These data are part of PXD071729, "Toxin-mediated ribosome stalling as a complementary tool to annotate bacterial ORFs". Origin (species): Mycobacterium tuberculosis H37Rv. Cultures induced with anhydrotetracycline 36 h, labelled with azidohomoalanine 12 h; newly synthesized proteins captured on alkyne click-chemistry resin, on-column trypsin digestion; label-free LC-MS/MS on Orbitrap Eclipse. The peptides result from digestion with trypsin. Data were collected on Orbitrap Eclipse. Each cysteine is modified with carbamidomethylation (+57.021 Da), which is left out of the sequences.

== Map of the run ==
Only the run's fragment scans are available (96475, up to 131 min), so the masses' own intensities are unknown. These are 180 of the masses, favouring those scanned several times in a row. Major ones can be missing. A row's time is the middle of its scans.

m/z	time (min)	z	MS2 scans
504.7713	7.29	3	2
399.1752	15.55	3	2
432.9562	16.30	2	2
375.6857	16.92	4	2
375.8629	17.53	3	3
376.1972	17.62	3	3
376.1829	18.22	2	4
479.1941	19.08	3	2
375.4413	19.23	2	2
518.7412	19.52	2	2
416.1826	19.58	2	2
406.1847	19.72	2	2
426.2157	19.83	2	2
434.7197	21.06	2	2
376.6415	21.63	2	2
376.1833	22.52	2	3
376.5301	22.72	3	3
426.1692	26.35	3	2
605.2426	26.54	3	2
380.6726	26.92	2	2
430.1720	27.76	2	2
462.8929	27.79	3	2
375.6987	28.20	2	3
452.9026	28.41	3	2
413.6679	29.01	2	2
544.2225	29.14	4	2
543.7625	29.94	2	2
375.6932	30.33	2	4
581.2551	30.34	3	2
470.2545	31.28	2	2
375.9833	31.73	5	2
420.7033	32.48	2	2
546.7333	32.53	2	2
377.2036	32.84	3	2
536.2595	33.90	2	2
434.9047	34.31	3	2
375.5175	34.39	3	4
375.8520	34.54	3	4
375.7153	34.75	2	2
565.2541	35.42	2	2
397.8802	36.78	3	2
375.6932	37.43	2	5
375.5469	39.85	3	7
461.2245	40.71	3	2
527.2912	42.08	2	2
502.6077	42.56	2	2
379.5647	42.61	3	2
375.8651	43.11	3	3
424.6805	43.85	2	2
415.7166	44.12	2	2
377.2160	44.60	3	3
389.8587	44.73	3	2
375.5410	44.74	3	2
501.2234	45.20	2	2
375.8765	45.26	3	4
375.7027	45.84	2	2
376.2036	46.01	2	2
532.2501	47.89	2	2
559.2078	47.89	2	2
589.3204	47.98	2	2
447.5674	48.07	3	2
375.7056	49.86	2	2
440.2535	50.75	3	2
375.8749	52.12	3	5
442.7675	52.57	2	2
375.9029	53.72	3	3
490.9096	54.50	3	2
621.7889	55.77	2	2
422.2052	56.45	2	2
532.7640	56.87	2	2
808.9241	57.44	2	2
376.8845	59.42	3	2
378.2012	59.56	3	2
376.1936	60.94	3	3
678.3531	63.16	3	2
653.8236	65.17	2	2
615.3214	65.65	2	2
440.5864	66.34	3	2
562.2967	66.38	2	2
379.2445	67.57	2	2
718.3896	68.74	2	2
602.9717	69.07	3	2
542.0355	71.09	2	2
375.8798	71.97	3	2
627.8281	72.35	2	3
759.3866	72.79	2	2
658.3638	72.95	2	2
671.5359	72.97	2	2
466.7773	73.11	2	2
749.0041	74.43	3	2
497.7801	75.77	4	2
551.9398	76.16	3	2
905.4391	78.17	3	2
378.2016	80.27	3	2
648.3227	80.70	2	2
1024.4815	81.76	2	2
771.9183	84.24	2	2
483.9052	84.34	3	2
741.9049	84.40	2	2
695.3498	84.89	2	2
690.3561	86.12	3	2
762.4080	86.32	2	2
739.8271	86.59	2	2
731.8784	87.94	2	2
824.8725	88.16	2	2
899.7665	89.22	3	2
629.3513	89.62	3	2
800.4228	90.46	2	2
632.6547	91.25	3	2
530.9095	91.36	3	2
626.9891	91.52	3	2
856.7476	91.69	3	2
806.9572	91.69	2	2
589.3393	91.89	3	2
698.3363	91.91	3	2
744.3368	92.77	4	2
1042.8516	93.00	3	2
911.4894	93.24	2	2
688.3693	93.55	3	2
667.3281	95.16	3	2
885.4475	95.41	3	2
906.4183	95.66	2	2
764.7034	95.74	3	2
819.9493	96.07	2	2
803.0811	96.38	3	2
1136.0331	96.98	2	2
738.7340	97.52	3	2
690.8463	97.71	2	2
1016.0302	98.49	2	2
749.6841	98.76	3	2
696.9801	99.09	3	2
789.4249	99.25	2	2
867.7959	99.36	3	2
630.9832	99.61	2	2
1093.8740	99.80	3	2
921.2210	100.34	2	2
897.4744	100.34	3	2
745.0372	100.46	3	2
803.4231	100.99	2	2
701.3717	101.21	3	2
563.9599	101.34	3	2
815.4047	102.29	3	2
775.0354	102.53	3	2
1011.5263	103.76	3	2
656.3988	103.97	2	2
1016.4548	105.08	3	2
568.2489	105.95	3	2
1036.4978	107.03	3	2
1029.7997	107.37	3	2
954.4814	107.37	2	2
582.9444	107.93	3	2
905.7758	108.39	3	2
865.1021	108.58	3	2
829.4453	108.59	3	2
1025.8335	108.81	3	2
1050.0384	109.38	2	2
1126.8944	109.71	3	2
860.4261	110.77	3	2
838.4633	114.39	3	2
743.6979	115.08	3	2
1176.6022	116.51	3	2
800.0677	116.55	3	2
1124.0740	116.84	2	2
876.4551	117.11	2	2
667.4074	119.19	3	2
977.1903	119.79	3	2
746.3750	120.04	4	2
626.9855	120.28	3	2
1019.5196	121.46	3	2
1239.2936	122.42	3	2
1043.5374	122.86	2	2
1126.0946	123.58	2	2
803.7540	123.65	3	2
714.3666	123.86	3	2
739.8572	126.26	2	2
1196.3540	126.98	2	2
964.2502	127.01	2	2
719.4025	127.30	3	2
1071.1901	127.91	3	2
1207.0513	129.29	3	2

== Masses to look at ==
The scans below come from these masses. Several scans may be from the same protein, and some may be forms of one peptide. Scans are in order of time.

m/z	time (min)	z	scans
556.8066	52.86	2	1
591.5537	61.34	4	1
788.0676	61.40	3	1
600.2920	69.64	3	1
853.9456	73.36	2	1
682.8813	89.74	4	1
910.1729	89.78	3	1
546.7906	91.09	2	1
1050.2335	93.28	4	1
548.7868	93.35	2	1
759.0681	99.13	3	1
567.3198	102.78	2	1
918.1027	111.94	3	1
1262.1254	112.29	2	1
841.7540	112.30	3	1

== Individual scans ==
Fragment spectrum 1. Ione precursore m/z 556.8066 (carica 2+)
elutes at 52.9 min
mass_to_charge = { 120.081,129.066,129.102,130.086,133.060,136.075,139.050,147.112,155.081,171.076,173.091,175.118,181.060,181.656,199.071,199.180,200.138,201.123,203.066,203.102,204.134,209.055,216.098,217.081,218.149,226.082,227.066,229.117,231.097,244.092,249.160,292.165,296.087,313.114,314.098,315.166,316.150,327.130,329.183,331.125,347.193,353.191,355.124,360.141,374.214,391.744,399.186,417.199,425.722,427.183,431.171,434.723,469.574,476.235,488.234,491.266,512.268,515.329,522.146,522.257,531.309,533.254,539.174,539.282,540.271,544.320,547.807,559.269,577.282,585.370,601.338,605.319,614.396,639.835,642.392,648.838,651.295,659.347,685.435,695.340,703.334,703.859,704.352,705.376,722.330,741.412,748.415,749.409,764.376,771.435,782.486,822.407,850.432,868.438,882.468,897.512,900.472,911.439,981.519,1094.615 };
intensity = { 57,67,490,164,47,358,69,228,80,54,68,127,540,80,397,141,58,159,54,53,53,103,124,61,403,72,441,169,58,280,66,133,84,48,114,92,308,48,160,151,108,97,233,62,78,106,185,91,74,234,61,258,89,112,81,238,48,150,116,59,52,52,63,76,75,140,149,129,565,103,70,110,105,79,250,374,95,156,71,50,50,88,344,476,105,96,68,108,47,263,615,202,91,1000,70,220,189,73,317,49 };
Fragment assignments:
175.118 y1
515.329 y5
614.396 y6
685.435 y7
782.486 y8
391.744 y8²⁺
897.512 y9
216.098 b2
331.125 b3
199.071 b2-NH3
313.114 b3-H2O
314.098 b3-NH3
Call: SQDPAVAAVVR
P(correct): 0.99
Source protein: Probable transcriptional regulatory protein (Probably TetR/AcrR-family) (Rv0302, O07229)
Further peaks fit a co-eluting peptide: EDQSDLIYKTEEAK/3 at m/z 556.94, with y1 147.112, y2 218.149, y3 347.193, y4 476.235, y5 577.282, y6 705.376, y7 868.438, y8 981.519

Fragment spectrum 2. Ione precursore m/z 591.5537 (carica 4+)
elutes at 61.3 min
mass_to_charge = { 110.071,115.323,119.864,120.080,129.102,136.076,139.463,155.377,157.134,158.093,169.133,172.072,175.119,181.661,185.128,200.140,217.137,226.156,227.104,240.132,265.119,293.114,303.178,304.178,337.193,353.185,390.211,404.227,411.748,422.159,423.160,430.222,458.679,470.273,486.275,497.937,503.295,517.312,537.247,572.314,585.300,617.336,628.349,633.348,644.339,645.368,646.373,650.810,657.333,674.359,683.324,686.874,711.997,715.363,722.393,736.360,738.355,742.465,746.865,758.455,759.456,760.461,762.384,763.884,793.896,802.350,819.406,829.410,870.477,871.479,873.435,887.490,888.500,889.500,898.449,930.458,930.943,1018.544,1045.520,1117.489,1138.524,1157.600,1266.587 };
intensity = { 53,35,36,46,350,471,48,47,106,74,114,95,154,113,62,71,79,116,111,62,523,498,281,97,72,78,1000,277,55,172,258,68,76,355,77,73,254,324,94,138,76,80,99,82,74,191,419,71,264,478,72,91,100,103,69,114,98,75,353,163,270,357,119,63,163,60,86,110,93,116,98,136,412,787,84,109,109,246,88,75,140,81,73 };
Fragment assignments:
175.119 y1
303.178 y3
390.211 y4
503.295 y5
617.336 y6
674.359 y7
870.477 y9
226.156 b2
486.275 b4
633.348 b5
762.384 b6
819.406 b7
1138.524 b10
746.865 b13²⁺
873.435 b16²⁺
930.458 b17²⁺
158.093 y1-NH3
657.333 y7-NH3
763.884 y15-NH3²⁺
738.355 b13-NH3²⁺
120.080 immonium F
136.076 immonium Y
871.479 y9 13C
Call: KPPYFEGM(ox)TAKPEPVGNISGAR isolated at M+1
P(correct): 0.99
Source protein: Aconitate hydratase A (acn, O53166)

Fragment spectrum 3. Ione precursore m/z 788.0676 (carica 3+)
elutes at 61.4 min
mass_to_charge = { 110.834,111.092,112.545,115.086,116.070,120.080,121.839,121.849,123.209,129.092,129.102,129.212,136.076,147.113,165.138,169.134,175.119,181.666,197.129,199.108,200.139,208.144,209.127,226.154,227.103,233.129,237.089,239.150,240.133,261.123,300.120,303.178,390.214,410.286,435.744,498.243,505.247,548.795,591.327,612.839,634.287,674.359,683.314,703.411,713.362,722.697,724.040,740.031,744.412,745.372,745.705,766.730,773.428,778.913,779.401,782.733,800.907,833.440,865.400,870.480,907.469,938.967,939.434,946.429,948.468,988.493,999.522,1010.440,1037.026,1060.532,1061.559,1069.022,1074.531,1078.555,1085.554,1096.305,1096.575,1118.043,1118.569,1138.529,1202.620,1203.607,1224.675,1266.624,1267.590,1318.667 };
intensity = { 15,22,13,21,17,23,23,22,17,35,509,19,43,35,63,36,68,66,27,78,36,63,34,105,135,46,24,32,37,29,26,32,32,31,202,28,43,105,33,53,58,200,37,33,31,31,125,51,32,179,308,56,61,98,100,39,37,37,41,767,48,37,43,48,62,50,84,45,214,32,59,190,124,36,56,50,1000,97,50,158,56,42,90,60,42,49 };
Fragment assignments:
175.119 y1
303.178 y3
390.214 y4
674.359 y7
773.428 y8
870.480 y9
435.744 y9²⁺
999.522 y10
1096.575 y11
548.795 y11²⁺
1224.675 y12
612.839 y12²⁺
800.907 y16²⁺
938.967 y18²⁺
1069.022 y20²⁺
745.372 y21³⁺
226.154 b2
1138.529 b10
1266.624 b11
1078.555 y11-H2O
1037.026 y20-CH4SO²⁺
208.144 b2-H2O
209.127 b2-NH3
1074.531 b10-CH4SO
1202.620 b11-CH4SO
766.730 parent-CH4SO³⁺
169.134 PV-CO internal
197.129 PV internal
199.108 PE-CO internal
200.139 AK internal
227.103 PE internal
233.129 PY-CO internal
261.123 PY internal
505.247 PPYF internal
634.287 PPYFE internal
120.080 immonium F
136.076 immonium Y
745.705 y21³⁺ 13C
Call: KPPYFEGM(ox)TAKPEPVGNISGAR
P(correct): 0.99
Source protein: Aconitate hydratase A (acn, O53166)

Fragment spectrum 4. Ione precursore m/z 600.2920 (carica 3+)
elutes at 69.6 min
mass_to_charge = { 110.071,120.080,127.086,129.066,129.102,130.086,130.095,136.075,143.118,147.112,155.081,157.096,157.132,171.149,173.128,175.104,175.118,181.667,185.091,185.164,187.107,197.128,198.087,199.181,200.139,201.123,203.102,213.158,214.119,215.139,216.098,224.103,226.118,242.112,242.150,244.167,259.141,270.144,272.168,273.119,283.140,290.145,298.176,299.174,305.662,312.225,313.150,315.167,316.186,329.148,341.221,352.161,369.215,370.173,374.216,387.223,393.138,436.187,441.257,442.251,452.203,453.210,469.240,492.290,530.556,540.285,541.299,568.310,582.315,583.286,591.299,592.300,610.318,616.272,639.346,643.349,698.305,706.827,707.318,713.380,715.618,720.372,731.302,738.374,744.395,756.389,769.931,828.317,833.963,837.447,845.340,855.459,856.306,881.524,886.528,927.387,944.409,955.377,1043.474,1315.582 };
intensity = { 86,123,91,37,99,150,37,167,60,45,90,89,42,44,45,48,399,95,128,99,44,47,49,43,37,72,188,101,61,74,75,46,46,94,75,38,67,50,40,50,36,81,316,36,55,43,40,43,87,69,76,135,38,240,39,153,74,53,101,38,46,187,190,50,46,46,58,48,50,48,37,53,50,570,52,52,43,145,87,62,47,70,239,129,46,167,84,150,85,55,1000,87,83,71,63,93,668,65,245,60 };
Fragment assignments:
175.118 y1
290.145 y2
453.210 y3
616.272 y4
731.302 y5
845.340 y6
944.409 y7
1043.474 y8
1315.582 y11
706.827 y12²⁺
203.102 b2
316.186 b3
387.223 b4
541.299 b6
756.389 b8
855.459 b9
273.119 y2-NH3
436.187 y3-NH3
828.317 y6-NH3
927.387 y7-NH3
698.305 y12-NH3²⁺
185.091 b2-H2O
298.176 b3-H2O
369.215 b4-H2O
610.318 b7-H2O
738.374 b8-H2O
837.447 b9-H2O
127.086 PG-CO internal
155.081 PG internal
197.128 TI-H2O internal
198.087 SQ-H2O internal
214.119 VN internal
215.139 TI internal
216.098 SQ internal
224.103 PGS-H2O internal
226.118 APG internal
242.112 PGS internal
313.150 APGS internal
315.167 SQV internal
370.173 PGSQ internal
393.138 NDY internal
469.240 PGSQV internal
568.310 PGSQVV internal
136.075 immonium Y
Call: TTIAPGSQVVNDYYDR
P(correct): 0.99
Source protein: Aconitate hydratase A (acn, O53166)

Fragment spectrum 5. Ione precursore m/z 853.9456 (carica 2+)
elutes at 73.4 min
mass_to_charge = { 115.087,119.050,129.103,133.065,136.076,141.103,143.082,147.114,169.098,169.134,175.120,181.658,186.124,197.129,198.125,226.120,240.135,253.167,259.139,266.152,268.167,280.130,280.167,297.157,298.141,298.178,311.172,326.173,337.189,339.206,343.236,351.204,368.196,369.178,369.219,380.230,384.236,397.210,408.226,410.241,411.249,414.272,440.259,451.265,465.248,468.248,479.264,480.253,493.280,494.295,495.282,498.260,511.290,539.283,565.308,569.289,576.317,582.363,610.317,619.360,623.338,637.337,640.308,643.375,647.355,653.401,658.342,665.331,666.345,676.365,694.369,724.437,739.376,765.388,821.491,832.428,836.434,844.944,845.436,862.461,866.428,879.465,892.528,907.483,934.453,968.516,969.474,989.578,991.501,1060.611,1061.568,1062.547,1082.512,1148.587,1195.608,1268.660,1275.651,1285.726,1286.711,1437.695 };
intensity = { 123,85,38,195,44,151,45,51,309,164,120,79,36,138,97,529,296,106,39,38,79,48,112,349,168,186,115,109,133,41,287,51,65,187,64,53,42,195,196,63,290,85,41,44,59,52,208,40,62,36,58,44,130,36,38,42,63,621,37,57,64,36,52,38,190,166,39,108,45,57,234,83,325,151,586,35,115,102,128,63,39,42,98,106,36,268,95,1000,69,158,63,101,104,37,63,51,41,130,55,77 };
Fragment assignments:
175.120 y1
640.308 y6
739.376 y7
1082.512 y10
1195.608 y11
1437.695 y13
384.236 b3
968.516 b8
1268.660 b12
259.139 y2-NH3
253.167 b2-NH3
844.944 parent-H2O²⁺
845.436 parent-NH3²⁺
136.076 immonium Y
Call: LRNQLLDDVSGGYTR
P(correct): 0.90
Source protein: Aconitate hydratase A (acn, O53166)
Further peaks fit a co-eluting peptide: AAAPVTPVEAPAEAPQAPAPAAPAAPVK/3 at m/z 854.13, with b2 143.082, y1 147.114, b4 311.172, y3 343.236, b5 410.241, y4 414.272, b6 511.290, y6 582.363, y7 653.401, y8 724.437, y9 821.491, y10 892.528, y11 989.578, y12 1060.611, y14 1285.726

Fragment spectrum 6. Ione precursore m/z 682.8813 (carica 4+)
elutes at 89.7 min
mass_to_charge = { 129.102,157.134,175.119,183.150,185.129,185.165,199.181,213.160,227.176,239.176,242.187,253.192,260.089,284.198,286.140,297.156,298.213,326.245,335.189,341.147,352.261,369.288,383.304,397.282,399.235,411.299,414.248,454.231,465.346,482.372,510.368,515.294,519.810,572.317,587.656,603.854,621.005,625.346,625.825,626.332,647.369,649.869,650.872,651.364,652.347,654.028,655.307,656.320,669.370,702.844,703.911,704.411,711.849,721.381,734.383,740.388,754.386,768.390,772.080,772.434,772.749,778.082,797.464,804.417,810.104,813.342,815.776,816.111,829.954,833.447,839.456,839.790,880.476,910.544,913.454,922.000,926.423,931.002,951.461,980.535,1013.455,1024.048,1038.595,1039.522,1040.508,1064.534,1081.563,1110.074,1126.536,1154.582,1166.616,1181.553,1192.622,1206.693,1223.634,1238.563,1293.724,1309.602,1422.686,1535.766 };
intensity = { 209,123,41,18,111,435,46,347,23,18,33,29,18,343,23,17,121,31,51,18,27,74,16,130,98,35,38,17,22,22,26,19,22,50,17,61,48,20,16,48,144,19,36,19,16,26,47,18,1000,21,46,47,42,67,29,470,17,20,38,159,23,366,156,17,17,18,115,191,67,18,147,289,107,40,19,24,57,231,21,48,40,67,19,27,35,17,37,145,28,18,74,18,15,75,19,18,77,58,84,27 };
Fragment assignments:
175.119 y1
414.248 y4
515.294 y5
572.317 y6
669.370 y7
335.189 y7²⁺
797.464 y8
399.235 y8²⁺
910.544 y9
519.810 y11²⁺
1206.693 y13
603.854 y13²⁺
1293.724 y14
647.369 y14²⁺
703.911 y15²⁺
772.434 y16²⁺
829.954 y17²⁺
880.476 y18²⁺
931.002 y19²⁺
621.005 y19³⁺
980.535 y20²⁺
654.028 y20³⁺
1024.048 y21²⁺
1081.563 y22²⁺
721.381 y22³⁺
1110.074 y23²⁺
740.388 y23³⁺
1166.616 y24²⁺
778.082 y24³⁺
815.776 y25³⁺
839.456 y26³⁺
213.160 b2
284.198 b3
397.282 b4
510.368 b5
651.364 y7-H2O
652.347 y7-NH3
922.000 y19-H2O²⁺
185.165 a2
369.288 a4
482.372 a5
157.134 LA-CO internal
185.129 LA internal
199.181 LL-CO internal
227.176 LL internal
242.187 IK internal
260.089 GDS internal
286.140 LGD internal
297.156 PAGA internal
298.213 LAL internal
411.299 LALL internal
704.411 y15²⁺ 13C
816.111 y25³⁺ 13C
839.790 y26³⁺ 13C
Call: VLALLGDSVTTDHISPAGAIKPGTPAAR
P(correct): 0.99
Source protein: Aconitate hydratase A (acn, O53166)

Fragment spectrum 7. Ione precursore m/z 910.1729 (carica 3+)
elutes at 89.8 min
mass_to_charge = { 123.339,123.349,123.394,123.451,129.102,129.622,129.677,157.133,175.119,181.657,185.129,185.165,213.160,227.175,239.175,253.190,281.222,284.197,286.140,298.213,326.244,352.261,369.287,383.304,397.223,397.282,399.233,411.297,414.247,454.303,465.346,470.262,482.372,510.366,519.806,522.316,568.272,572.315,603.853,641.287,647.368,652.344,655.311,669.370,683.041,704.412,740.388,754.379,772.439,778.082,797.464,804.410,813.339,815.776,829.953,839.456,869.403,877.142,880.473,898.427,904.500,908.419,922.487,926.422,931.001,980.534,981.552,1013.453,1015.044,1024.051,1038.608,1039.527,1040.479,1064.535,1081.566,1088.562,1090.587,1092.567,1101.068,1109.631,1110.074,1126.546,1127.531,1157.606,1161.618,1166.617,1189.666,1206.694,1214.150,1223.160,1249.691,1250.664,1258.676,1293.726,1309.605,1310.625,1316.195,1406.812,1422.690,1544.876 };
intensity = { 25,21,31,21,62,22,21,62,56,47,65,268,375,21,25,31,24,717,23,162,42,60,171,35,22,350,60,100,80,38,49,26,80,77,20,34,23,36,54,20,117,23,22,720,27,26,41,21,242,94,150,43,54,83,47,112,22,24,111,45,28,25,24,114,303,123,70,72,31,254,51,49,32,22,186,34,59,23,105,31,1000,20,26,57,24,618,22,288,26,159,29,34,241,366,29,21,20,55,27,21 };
Same neutral mass as scan 6, at another charge and at about the same time. Shared peaks include scan 6's y19²⁺, y20²⁺, y21²⁺, y22²⁺, y23²⁺, y24²⁺, y25³⁺ and y26³⁺.
Fragment assignments:
175.119 y1
414.247 y4
572.315 y6
669.370 y7
797.464 y8
399.233 y8²⁺
1038.608 y11
519.806 y11²⁺
1206.694 y13
603.853 y13²⁺
1293.726 y14
647.368 y14²⁺
1406.812 y15
772.439 y16²⁺
829.953 y17²⁺
880.473 y18²⁺
931.001 y19²⁺
980.534 y20²⁺
1024.051 y21²⁺
1081.566 y22²⁺
1110.074 y23²⁺
1166.617 y24²⁺
1223.160 y25²⁺
815.776 y25³⁺
1258.676 y26²⁺
839.456 y26³⁺
213.160 b2
284.197 b3
397.282 b4
510.366 b5
397.223 y4-NH3
652.344 y7-NH3
1189.666 y13-NH3
922.487 y19-NH3²⁺
1015.044 y21-H2O²⁺
1101.068 y23-H2O²⁺
1157.606 y24-H2O²⁺
1214.150 y25-H2O²⁺
185.165 a2
369.287 a4
482.372 a5
904.500 parent-NH3³⁺
157.133 LA-CO internal
185.129 LA internal
227.175 LL internal
286.140 LGD internal
298.213 LAL internal
411.297 LALL internal
Call: VLALLGDSVTTDHISPAGAIKPGTPAAR
P(correct): 0.99
Source protein: Aconitate hydratase A (acn, O53166)

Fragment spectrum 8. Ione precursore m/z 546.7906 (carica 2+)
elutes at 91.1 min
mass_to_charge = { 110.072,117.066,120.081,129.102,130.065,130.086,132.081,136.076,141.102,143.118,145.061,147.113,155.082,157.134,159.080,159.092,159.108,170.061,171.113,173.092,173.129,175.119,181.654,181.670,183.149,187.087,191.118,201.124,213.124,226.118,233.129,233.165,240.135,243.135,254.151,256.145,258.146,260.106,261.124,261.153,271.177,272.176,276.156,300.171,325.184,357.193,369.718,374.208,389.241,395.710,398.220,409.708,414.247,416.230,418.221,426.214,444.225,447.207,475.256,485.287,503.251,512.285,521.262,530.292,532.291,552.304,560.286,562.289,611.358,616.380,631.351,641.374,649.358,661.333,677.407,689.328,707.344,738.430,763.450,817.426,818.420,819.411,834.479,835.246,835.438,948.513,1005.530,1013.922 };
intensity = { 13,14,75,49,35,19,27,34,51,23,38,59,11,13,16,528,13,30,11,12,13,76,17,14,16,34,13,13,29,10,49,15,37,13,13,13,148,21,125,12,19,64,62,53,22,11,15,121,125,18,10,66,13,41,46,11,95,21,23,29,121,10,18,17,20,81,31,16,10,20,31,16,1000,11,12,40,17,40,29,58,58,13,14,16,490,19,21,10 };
Fragment assignments:
147.113 y1
276.156 y2
389.241 y3
552.304 y4
649.358 y5
325.184 y5²⁺
835.438 y6
418.221 y6²⁺
948.513 y7
145.061 b2
258.146 b3
444.225 b4
817.426 b7
129.102 y1-H2O
130.086 y1-NH3
631.351 y5-H2O
409.708 y6-NH3²⁺
240.135 b3-H2O
426.214 b4-H2O
117.066 a2
416.230 a4
143.118 GL-CO internal
171.113 GL internal
233.129 PY-CO internal
243.135 LE internal
261.124 PY internal
272.176 LW-CO internal
300.171 LW internal
357.193 GLW internal
374.208 PYL internal
447.207 WPY internal
503.251 PYLE internal
560.286 LWPY internal
136.076 immonium Y
159.092 immonium W
Call: SGLWPYLEK
P(correct): 0.99
Source protein: Aconitate hydratase A (acn, O53166)

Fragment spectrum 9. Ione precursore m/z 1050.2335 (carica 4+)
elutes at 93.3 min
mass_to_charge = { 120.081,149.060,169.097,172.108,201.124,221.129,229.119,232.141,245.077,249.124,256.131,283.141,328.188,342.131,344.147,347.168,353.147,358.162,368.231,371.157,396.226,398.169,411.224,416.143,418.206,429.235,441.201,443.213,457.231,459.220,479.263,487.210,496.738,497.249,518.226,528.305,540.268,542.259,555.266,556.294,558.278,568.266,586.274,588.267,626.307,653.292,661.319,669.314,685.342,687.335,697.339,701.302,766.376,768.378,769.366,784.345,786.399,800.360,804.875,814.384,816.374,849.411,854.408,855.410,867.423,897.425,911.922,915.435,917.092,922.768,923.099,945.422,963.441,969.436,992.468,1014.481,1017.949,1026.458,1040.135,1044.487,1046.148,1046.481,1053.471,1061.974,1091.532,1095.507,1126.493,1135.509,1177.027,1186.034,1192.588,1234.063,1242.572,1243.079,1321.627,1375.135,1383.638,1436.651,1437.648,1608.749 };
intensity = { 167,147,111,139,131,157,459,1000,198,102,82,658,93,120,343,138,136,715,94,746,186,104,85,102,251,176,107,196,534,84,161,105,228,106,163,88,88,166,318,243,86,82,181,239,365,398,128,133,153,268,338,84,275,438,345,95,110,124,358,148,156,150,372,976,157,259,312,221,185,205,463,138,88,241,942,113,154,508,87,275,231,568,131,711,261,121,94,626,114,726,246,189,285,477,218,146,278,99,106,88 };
Fragment assignments:
232.141 y2
347.168 y3
418.206 y4
555.266 y5
626.307 y6
697.339 y7
768.378 y8
855.410 y9
992.468 y10
496.738 y10²⁺
1091.532 y11
1192.588 y12
1321.627 y13
661.319 y13²⁺
1436.651 y14
1608.749 y16
804.875 y16²⁺
854.408 y17²⁺
911.922 y18²⁺
969.436 y19²⁺
1026.458 y20²⁺
1061.974 y21²⁺
1135.509 y22²⁺
1186.034 y23²⁺
1242.572 y24²⁺
1383.638 y27²⁺
922.768 y27³⁺
1046.148 y31³⁺
229.119 b2
358.162 b3
457.231 b4
556.294 b5
685.342 b6
814.384 b7
915.435 b8
1017.949 y20-NH3²⁺
1053.471 y21-NH3²⁺
1177.027 y23-H2O²⁺
1234.063 y24-NH3²⁺
1375.135 y27-NH3²⁺
897.425 b8-H2O
1044.487 b9-H2O
201.124 a2
429.235 a4
528.305 a5
169.097 PA internal
221.129 TF-CO internal
245.077 DE internal
249.124 TF internal
256.131 PAS internal
283.141 PGQ internal
328.188 EVV internal
344.147 DEV internal
371.157 PASD internal
396.226 PGQL internal
398.169 DPGQ internal
416.143 ANDD internal
443.213 DEVV internal
120.081 immonium F
923.099 y27³⁺ 13C
1046.481 y31³⁺ 13C
1243.079 y24²⁺ 13C
1437.648 y14 13C
Call: LDEVVEETFPASDPGQLTFANDDVATDETVHSAAAHADGR
P(correct): 0.99
Source protein: Aconitate hydratase A (acn, O53166)

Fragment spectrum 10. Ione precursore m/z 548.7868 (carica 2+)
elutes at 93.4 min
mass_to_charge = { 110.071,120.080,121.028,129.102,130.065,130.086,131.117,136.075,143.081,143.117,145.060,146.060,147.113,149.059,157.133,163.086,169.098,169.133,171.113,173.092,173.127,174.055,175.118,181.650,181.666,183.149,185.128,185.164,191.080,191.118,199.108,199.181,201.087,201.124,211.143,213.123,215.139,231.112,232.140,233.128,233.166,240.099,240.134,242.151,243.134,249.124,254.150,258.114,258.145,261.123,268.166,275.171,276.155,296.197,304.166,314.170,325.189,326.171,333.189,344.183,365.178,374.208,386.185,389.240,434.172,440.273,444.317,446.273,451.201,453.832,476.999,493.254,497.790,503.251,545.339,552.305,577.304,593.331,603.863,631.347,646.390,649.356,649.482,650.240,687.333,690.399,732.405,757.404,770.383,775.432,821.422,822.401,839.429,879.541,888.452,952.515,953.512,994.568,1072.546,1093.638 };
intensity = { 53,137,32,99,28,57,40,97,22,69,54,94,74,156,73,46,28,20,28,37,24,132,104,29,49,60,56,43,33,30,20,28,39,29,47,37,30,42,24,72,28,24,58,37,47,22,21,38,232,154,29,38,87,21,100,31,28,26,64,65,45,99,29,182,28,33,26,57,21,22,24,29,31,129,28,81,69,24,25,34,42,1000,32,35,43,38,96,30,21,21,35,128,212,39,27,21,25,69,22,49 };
Relative to scan 8, this peptide measures about 3.99 Da heavier. The peaks in common include that scan's b2, b3, y1, y2, y3, y4 and y5. Moved by the same mass: that scan's b7 to 821.422, y6 to 839.429, y7 to 952.515.
Fragment assignments:
147.113 y1
276.155 y2
389.240 y3
552.305 y4
649.356 y5
839.429 y6
952.515 y7
145.060 b2
258.145 b3
821.422 b7
129.102 y1-H2O
130.086 y1-NH3
631.347 y5-H2O
822.401 y6-NH3
240.134 b3-H2O
374.208 PYL internal
451.201 W(kyn)PY internal
503.251 PYLE internal
136.075 immonium Y
953.512 y7 13C
Call: SGLW(kyn)PYLEK
P(correct): 0.90
Source protein: Aconitate hydratase A (acn, O53166)

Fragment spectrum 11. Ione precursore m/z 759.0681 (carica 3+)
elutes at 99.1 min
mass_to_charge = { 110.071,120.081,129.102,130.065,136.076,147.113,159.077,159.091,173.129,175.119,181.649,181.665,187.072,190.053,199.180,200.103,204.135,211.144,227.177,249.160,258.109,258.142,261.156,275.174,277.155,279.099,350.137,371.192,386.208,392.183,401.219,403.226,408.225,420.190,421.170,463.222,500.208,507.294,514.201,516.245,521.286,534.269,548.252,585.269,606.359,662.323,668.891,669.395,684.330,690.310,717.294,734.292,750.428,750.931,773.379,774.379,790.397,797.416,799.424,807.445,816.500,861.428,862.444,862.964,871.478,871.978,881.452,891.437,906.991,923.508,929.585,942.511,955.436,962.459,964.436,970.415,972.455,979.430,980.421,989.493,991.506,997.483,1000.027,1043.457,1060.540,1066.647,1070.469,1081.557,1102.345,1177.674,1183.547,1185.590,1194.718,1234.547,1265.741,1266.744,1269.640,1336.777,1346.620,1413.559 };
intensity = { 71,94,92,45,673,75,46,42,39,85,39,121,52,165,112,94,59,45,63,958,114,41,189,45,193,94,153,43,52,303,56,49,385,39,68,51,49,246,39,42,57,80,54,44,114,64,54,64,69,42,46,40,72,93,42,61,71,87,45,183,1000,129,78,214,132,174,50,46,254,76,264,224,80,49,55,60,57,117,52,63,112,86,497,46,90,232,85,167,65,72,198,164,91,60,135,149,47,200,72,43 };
Fragment assignments:
147.113 y1
204.135 y2
261.156 y3
408.225 y4
507.294 y5
606.359 y6
816.500 y8
929.585 y9
1066.647 y10
1265.741 y12
1336.777 y13
668.891 y13²⁺
750.428 y14²⁺
807.445 y15²⁺
871.478 y16²⁺
906.991 y17²⁺
942.511 y18²⁺
1000.027 y19²⁺
1081.557 y20²⁺
277.155 b2
392.183 b3
463.222 b4
662.323 b6
1346.620 b12
129.102 y1-H2O
1177.674 y11-NH3
862.964 y16-NH3²⁺
991.506 y19-NH3²⁺
516.245 b5-H2O
249.160 a2
159.077 DA-CO internal
187.072 DA internal
200.103 AQ internal
211.144 IP internal
258.109 DAA internal
279.099 YD internal
350.137 YDA internal
420.190 NYAA internal
421.170 YDAA internal
110.071 immonium H
120.081 immonium F
136.076 immonium Y
669.395 y13²⁺ 13C
750.931 y14²⁺ 13C
871.978 y16²⁺ 13C
1266.744 y12 13C
Call: IYDAAQNYAAQHIPLVVFGGK
P(correct): 0.99
Source protein: Aconitate hydratase A (acn, O53166)

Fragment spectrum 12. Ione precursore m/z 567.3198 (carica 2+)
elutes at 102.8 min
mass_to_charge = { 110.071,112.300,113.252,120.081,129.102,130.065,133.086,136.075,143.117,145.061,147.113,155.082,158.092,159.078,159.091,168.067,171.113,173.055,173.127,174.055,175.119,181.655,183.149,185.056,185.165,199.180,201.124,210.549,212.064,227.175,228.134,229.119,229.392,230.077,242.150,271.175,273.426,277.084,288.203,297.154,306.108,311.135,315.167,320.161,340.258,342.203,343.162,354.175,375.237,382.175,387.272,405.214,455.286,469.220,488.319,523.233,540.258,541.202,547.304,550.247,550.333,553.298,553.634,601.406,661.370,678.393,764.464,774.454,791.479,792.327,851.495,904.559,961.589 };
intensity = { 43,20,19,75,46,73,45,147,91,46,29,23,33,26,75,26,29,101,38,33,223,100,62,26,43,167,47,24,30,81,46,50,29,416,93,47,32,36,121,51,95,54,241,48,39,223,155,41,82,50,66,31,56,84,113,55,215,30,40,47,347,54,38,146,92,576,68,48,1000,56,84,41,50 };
Fragment assignments:
175.119 y1
288.203 y2
387.272 y3
550.333 y4
678.393 y5
791.479 y6
904.559 y7
961.589 y8
173.055 b2
230.077 b3
343.162 b4
158.092 y1-NH3
271.175 y2-NH3
661.370 y5-NH3
774.454 y6-NH3
212.064 b3-H2O
145.061 a2
315.167 a4
143.117 GI-CO internal
171.113 GI internal
199.180 IL-CO internal
227.175 IL internal
228.134 GGI internal
242.150 LQ internal
405.214 LQY internal
136.075 immonium Y
Call: N(deam)GGILQYVLR
P(correct): 0.98
Source protein: Aconitate hydratase A (acn, O53166)

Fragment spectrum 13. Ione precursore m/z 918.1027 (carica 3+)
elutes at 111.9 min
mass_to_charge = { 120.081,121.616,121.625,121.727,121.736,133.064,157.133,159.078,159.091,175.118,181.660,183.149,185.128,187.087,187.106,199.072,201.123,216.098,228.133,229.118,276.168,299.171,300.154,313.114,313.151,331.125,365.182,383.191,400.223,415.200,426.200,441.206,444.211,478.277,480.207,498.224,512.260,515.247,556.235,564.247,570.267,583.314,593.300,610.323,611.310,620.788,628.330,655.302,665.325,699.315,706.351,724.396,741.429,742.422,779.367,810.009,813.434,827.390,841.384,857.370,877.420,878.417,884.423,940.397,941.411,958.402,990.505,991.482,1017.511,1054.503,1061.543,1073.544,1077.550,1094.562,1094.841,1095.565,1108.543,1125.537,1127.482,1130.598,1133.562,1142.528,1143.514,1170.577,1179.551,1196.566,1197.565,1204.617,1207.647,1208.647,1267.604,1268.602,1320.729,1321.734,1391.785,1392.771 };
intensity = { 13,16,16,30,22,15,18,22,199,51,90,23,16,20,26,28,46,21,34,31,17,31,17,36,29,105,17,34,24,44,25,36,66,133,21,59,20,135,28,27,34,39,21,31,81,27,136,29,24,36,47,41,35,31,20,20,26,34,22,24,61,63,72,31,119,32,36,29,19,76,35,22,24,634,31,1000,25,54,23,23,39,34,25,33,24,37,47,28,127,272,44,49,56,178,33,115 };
Fragment assignments:
175.118 y1
276.168 y2
570.267 y4
699.315 y5
941.411 y7
1054.503 y8
1125.537 y9
1196.566 y10
1267.604 y11
229.118 b2
415.200 b3
512.260 b4
877.420 y7-CH4SO
990.505 y8-CH4SO
1061.543 y9-CH4SO
1179.551 y10-NH3
201.123 a2
120.081 immonium F
159.091 immonium W
878.417 y7-CH4SO 13C
1197.565 y10 13C
1268.602 y11 13C
Call: DIWPSQQDVSDTIAAAINQEM(ox)FTR
P(correct): 0.90
Source protein: Aconitate hydratase A (acn, O53166)
Further peaks fit a co-eluting peptide: DTNLALLPIGYADGVFR/2 at m/z 917.99, with b3 331.125, b4 444.211, y4 478.277, b5 515.247, y5 593.300, b6 628.330, y8 884.423, y10 1094.562, y11 1207.647, y12 1320.729

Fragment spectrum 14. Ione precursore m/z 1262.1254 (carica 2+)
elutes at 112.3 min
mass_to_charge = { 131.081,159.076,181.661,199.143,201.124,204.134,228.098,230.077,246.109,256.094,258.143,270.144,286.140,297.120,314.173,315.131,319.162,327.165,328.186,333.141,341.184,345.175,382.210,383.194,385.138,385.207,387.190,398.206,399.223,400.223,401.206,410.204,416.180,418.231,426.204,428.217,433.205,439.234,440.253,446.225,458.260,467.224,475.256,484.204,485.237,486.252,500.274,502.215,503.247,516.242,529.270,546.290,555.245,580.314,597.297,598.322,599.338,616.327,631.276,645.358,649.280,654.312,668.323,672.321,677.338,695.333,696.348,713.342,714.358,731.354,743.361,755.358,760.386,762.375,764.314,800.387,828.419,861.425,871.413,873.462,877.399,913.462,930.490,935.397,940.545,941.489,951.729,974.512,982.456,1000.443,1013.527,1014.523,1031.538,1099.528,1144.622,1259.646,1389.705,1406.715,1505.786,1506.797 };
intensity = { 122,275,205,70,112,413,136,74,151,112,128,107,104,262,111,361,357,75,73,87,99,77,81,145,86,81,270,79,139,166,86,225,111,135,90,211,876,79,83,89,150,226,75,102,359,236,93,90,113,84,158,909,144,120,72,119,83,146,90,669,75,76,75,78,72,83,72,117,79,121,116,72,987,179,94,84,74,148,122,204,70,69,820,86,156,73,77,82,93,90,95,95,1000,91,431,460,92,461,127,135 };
Fragment assignments:
204.134 y2
319.162 y3
433.205 y4
546.290 y5
645.358 y6
760.386 y7
873.462 y8
930.490 y9
1031.538 y10
1144.622 y11
1259.646 y12
1406.715 y13
1505.786 y14
159.076 b2
246.109 b3
333.141 b4
446.225 b5
503.247 b6
616.327 b7
731.354 b8
416.180 y4-NH3
743.361 y7-NH3
913.462 y9-NH3
1013.527 y10-H2O
228.098 b3-H2O
315.131 b4-H2O
428.217 b5-H2O
485.237 b6-H2O
598.322 b7-H2O
713.342 b8-H2O
871.413 b10-H2O
1099.528 b12-H2O
131.081 a2
418.231 a5
201.124 SL internal
230.077 ND internal
258.143 SLG internal
286.140 GLD internal
328.186 IDV internal
345.175 SSLG internal
385.207 GIDV internal
387.190 LDGT internal
399.223 LGLD internal
475.256 VFDI internal
1014.523 y10-H2O 13C
1506.797 y14 13C
Call: SASSLGLDGTEVFDITGIDVLNDGK
P(correct): 0.99
Source protein: Aconitate hydratase A (acn, O53166)

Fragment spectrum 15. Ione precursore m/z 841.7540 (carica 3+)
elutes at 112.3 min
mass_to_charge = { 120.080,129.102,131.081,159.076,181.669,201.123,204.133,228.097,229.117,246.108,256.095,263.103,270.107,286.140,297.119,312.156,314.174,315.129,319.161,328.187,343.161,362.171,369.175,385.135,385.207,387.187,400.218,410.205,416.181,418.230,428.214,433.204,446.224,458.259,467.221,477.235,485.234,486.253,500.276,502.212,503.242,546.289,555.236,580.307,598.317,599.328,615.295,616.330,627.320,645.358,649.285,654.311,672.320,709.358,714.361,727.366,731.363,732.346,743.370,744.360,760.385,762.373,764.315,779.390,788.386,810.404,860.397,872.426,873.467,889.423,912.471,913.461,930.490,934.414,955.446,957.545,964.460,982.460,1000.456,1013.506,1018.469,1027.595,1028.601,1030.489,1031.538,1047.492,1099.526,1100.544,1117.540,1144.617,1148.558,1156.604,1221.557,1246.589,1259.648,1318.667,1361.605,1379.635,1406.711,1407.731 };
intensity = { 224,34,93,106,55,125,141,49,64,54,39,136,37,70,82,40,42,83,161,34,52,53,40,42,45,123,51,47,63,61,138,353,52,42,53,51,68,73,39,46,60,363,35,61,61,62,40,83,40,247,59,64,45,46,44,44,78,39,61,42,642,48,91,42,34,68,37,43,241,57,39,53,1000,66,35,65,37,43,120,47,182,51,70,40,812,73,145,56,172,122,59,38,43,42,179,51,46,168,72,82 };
Same neutral mass as scan 14, at another charge and at about the same time. Shared peaks include that scan's y6, y7, y8, y9, y10, y11, y12 and y13.
Fragment assignments:
204.133 y2
319.161 y3
433.204 y4
546.289 y5
645.358 y6
760.385 y7
873.467 y8
930.490 y9
1031.538 y10
1144.617 y11
1259.648 y12
1406.711 y13
159.076 b2
246.108 b3
446.224 b5
503.242 b6
616.330 b7
731.363 b8
788.386 b9
889.423 b10
1018.469 b11
1117.540 b12
1379.635 b14
129.102 y1-H2O
416.181 y4-NH3
314.174 y6-H2O²⁺
912.471 y9-H2O
913.461 y9-NH3
228.097 b3-H2O
315.129 b4-H2O
428.214 b5-H2O
485.234 b6-H2O
598.317 b7-H2O
1000.456 b11-H2O
1099.526 b12-H2O
1246.589 b13-H2O
131.081 a2
418.230 a5
201.123 SL internal
229.117 LD internal
263.103 FD internal
286.140 GLD internal
328.187 IDV internal
343.161 LND internal
362.171 VFD internal
385.207 GIDV internal
387.187 LDGT internal
477.235 TEVF internal
120.080 immonium F
Call: SASSLGLDGTEVFDITGIDVLNDGK
P(correct): 0.99
Source protein: Aconitate hydratase A (acn, O53166)

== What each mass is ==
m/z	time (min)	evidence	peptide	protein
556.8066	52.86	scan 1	SQDPAVAAVVR	Probable transcriptional regulatory protein (Probably TetR/AcrR-family) (O07229)
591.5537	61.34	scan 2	KPPYFEGM(ox)TAKPEPVGNISGAR isolated at M+1	acn
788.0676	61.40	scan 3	KPPYFEGM(ox)TAKPEPVGNISGAR	acn
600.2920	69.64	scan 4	TTIAPGSQVVNDYYDR	acn
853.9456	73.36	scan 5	LRNQLLDDVSGGYTR	acn
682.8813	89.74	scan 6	VLALLGDSVTTDHISPAGAIKPGTPAAR	acn
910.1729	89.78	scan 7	VLALLGDSVTTDHISPAGAIKPGTPAAR	acn
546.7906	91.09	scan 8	SGLWPYLEK	acn
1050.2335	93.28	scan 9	LDEVVEETFPASDPGQLTFANDDVATDETVHSAAAHADGR	acn
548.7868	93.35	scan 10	SGLW(kyn)PYLEK	acn
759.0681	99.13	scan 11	IYDAAQNYAAQHIPLVVFGGK	acn
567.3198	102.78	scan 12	N(deam)GGILQYVLR	acn
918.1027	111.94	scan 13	DIWPSQQDVSDTIAAAINQEM(ox)FTR	acn
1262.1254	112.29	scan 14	SASSLGLDGTEVFDITGIDVLNDGK	acn
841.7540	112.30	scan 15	SASSLGLDGTEVFDITGIDVLNDGK	acn

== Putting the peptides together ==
- Scans 2, 3, 4, 5, 6, 7, 8, 9, 10, 11, 12, 13, 14 and 15: 10 peptides of Aconitate hydratase A (acn, O53166). These scans cover residues 410-449, 511-535, 630-653, 687-736, 771-785, 797-817, 868-892 and 928-937 of its 943 residues.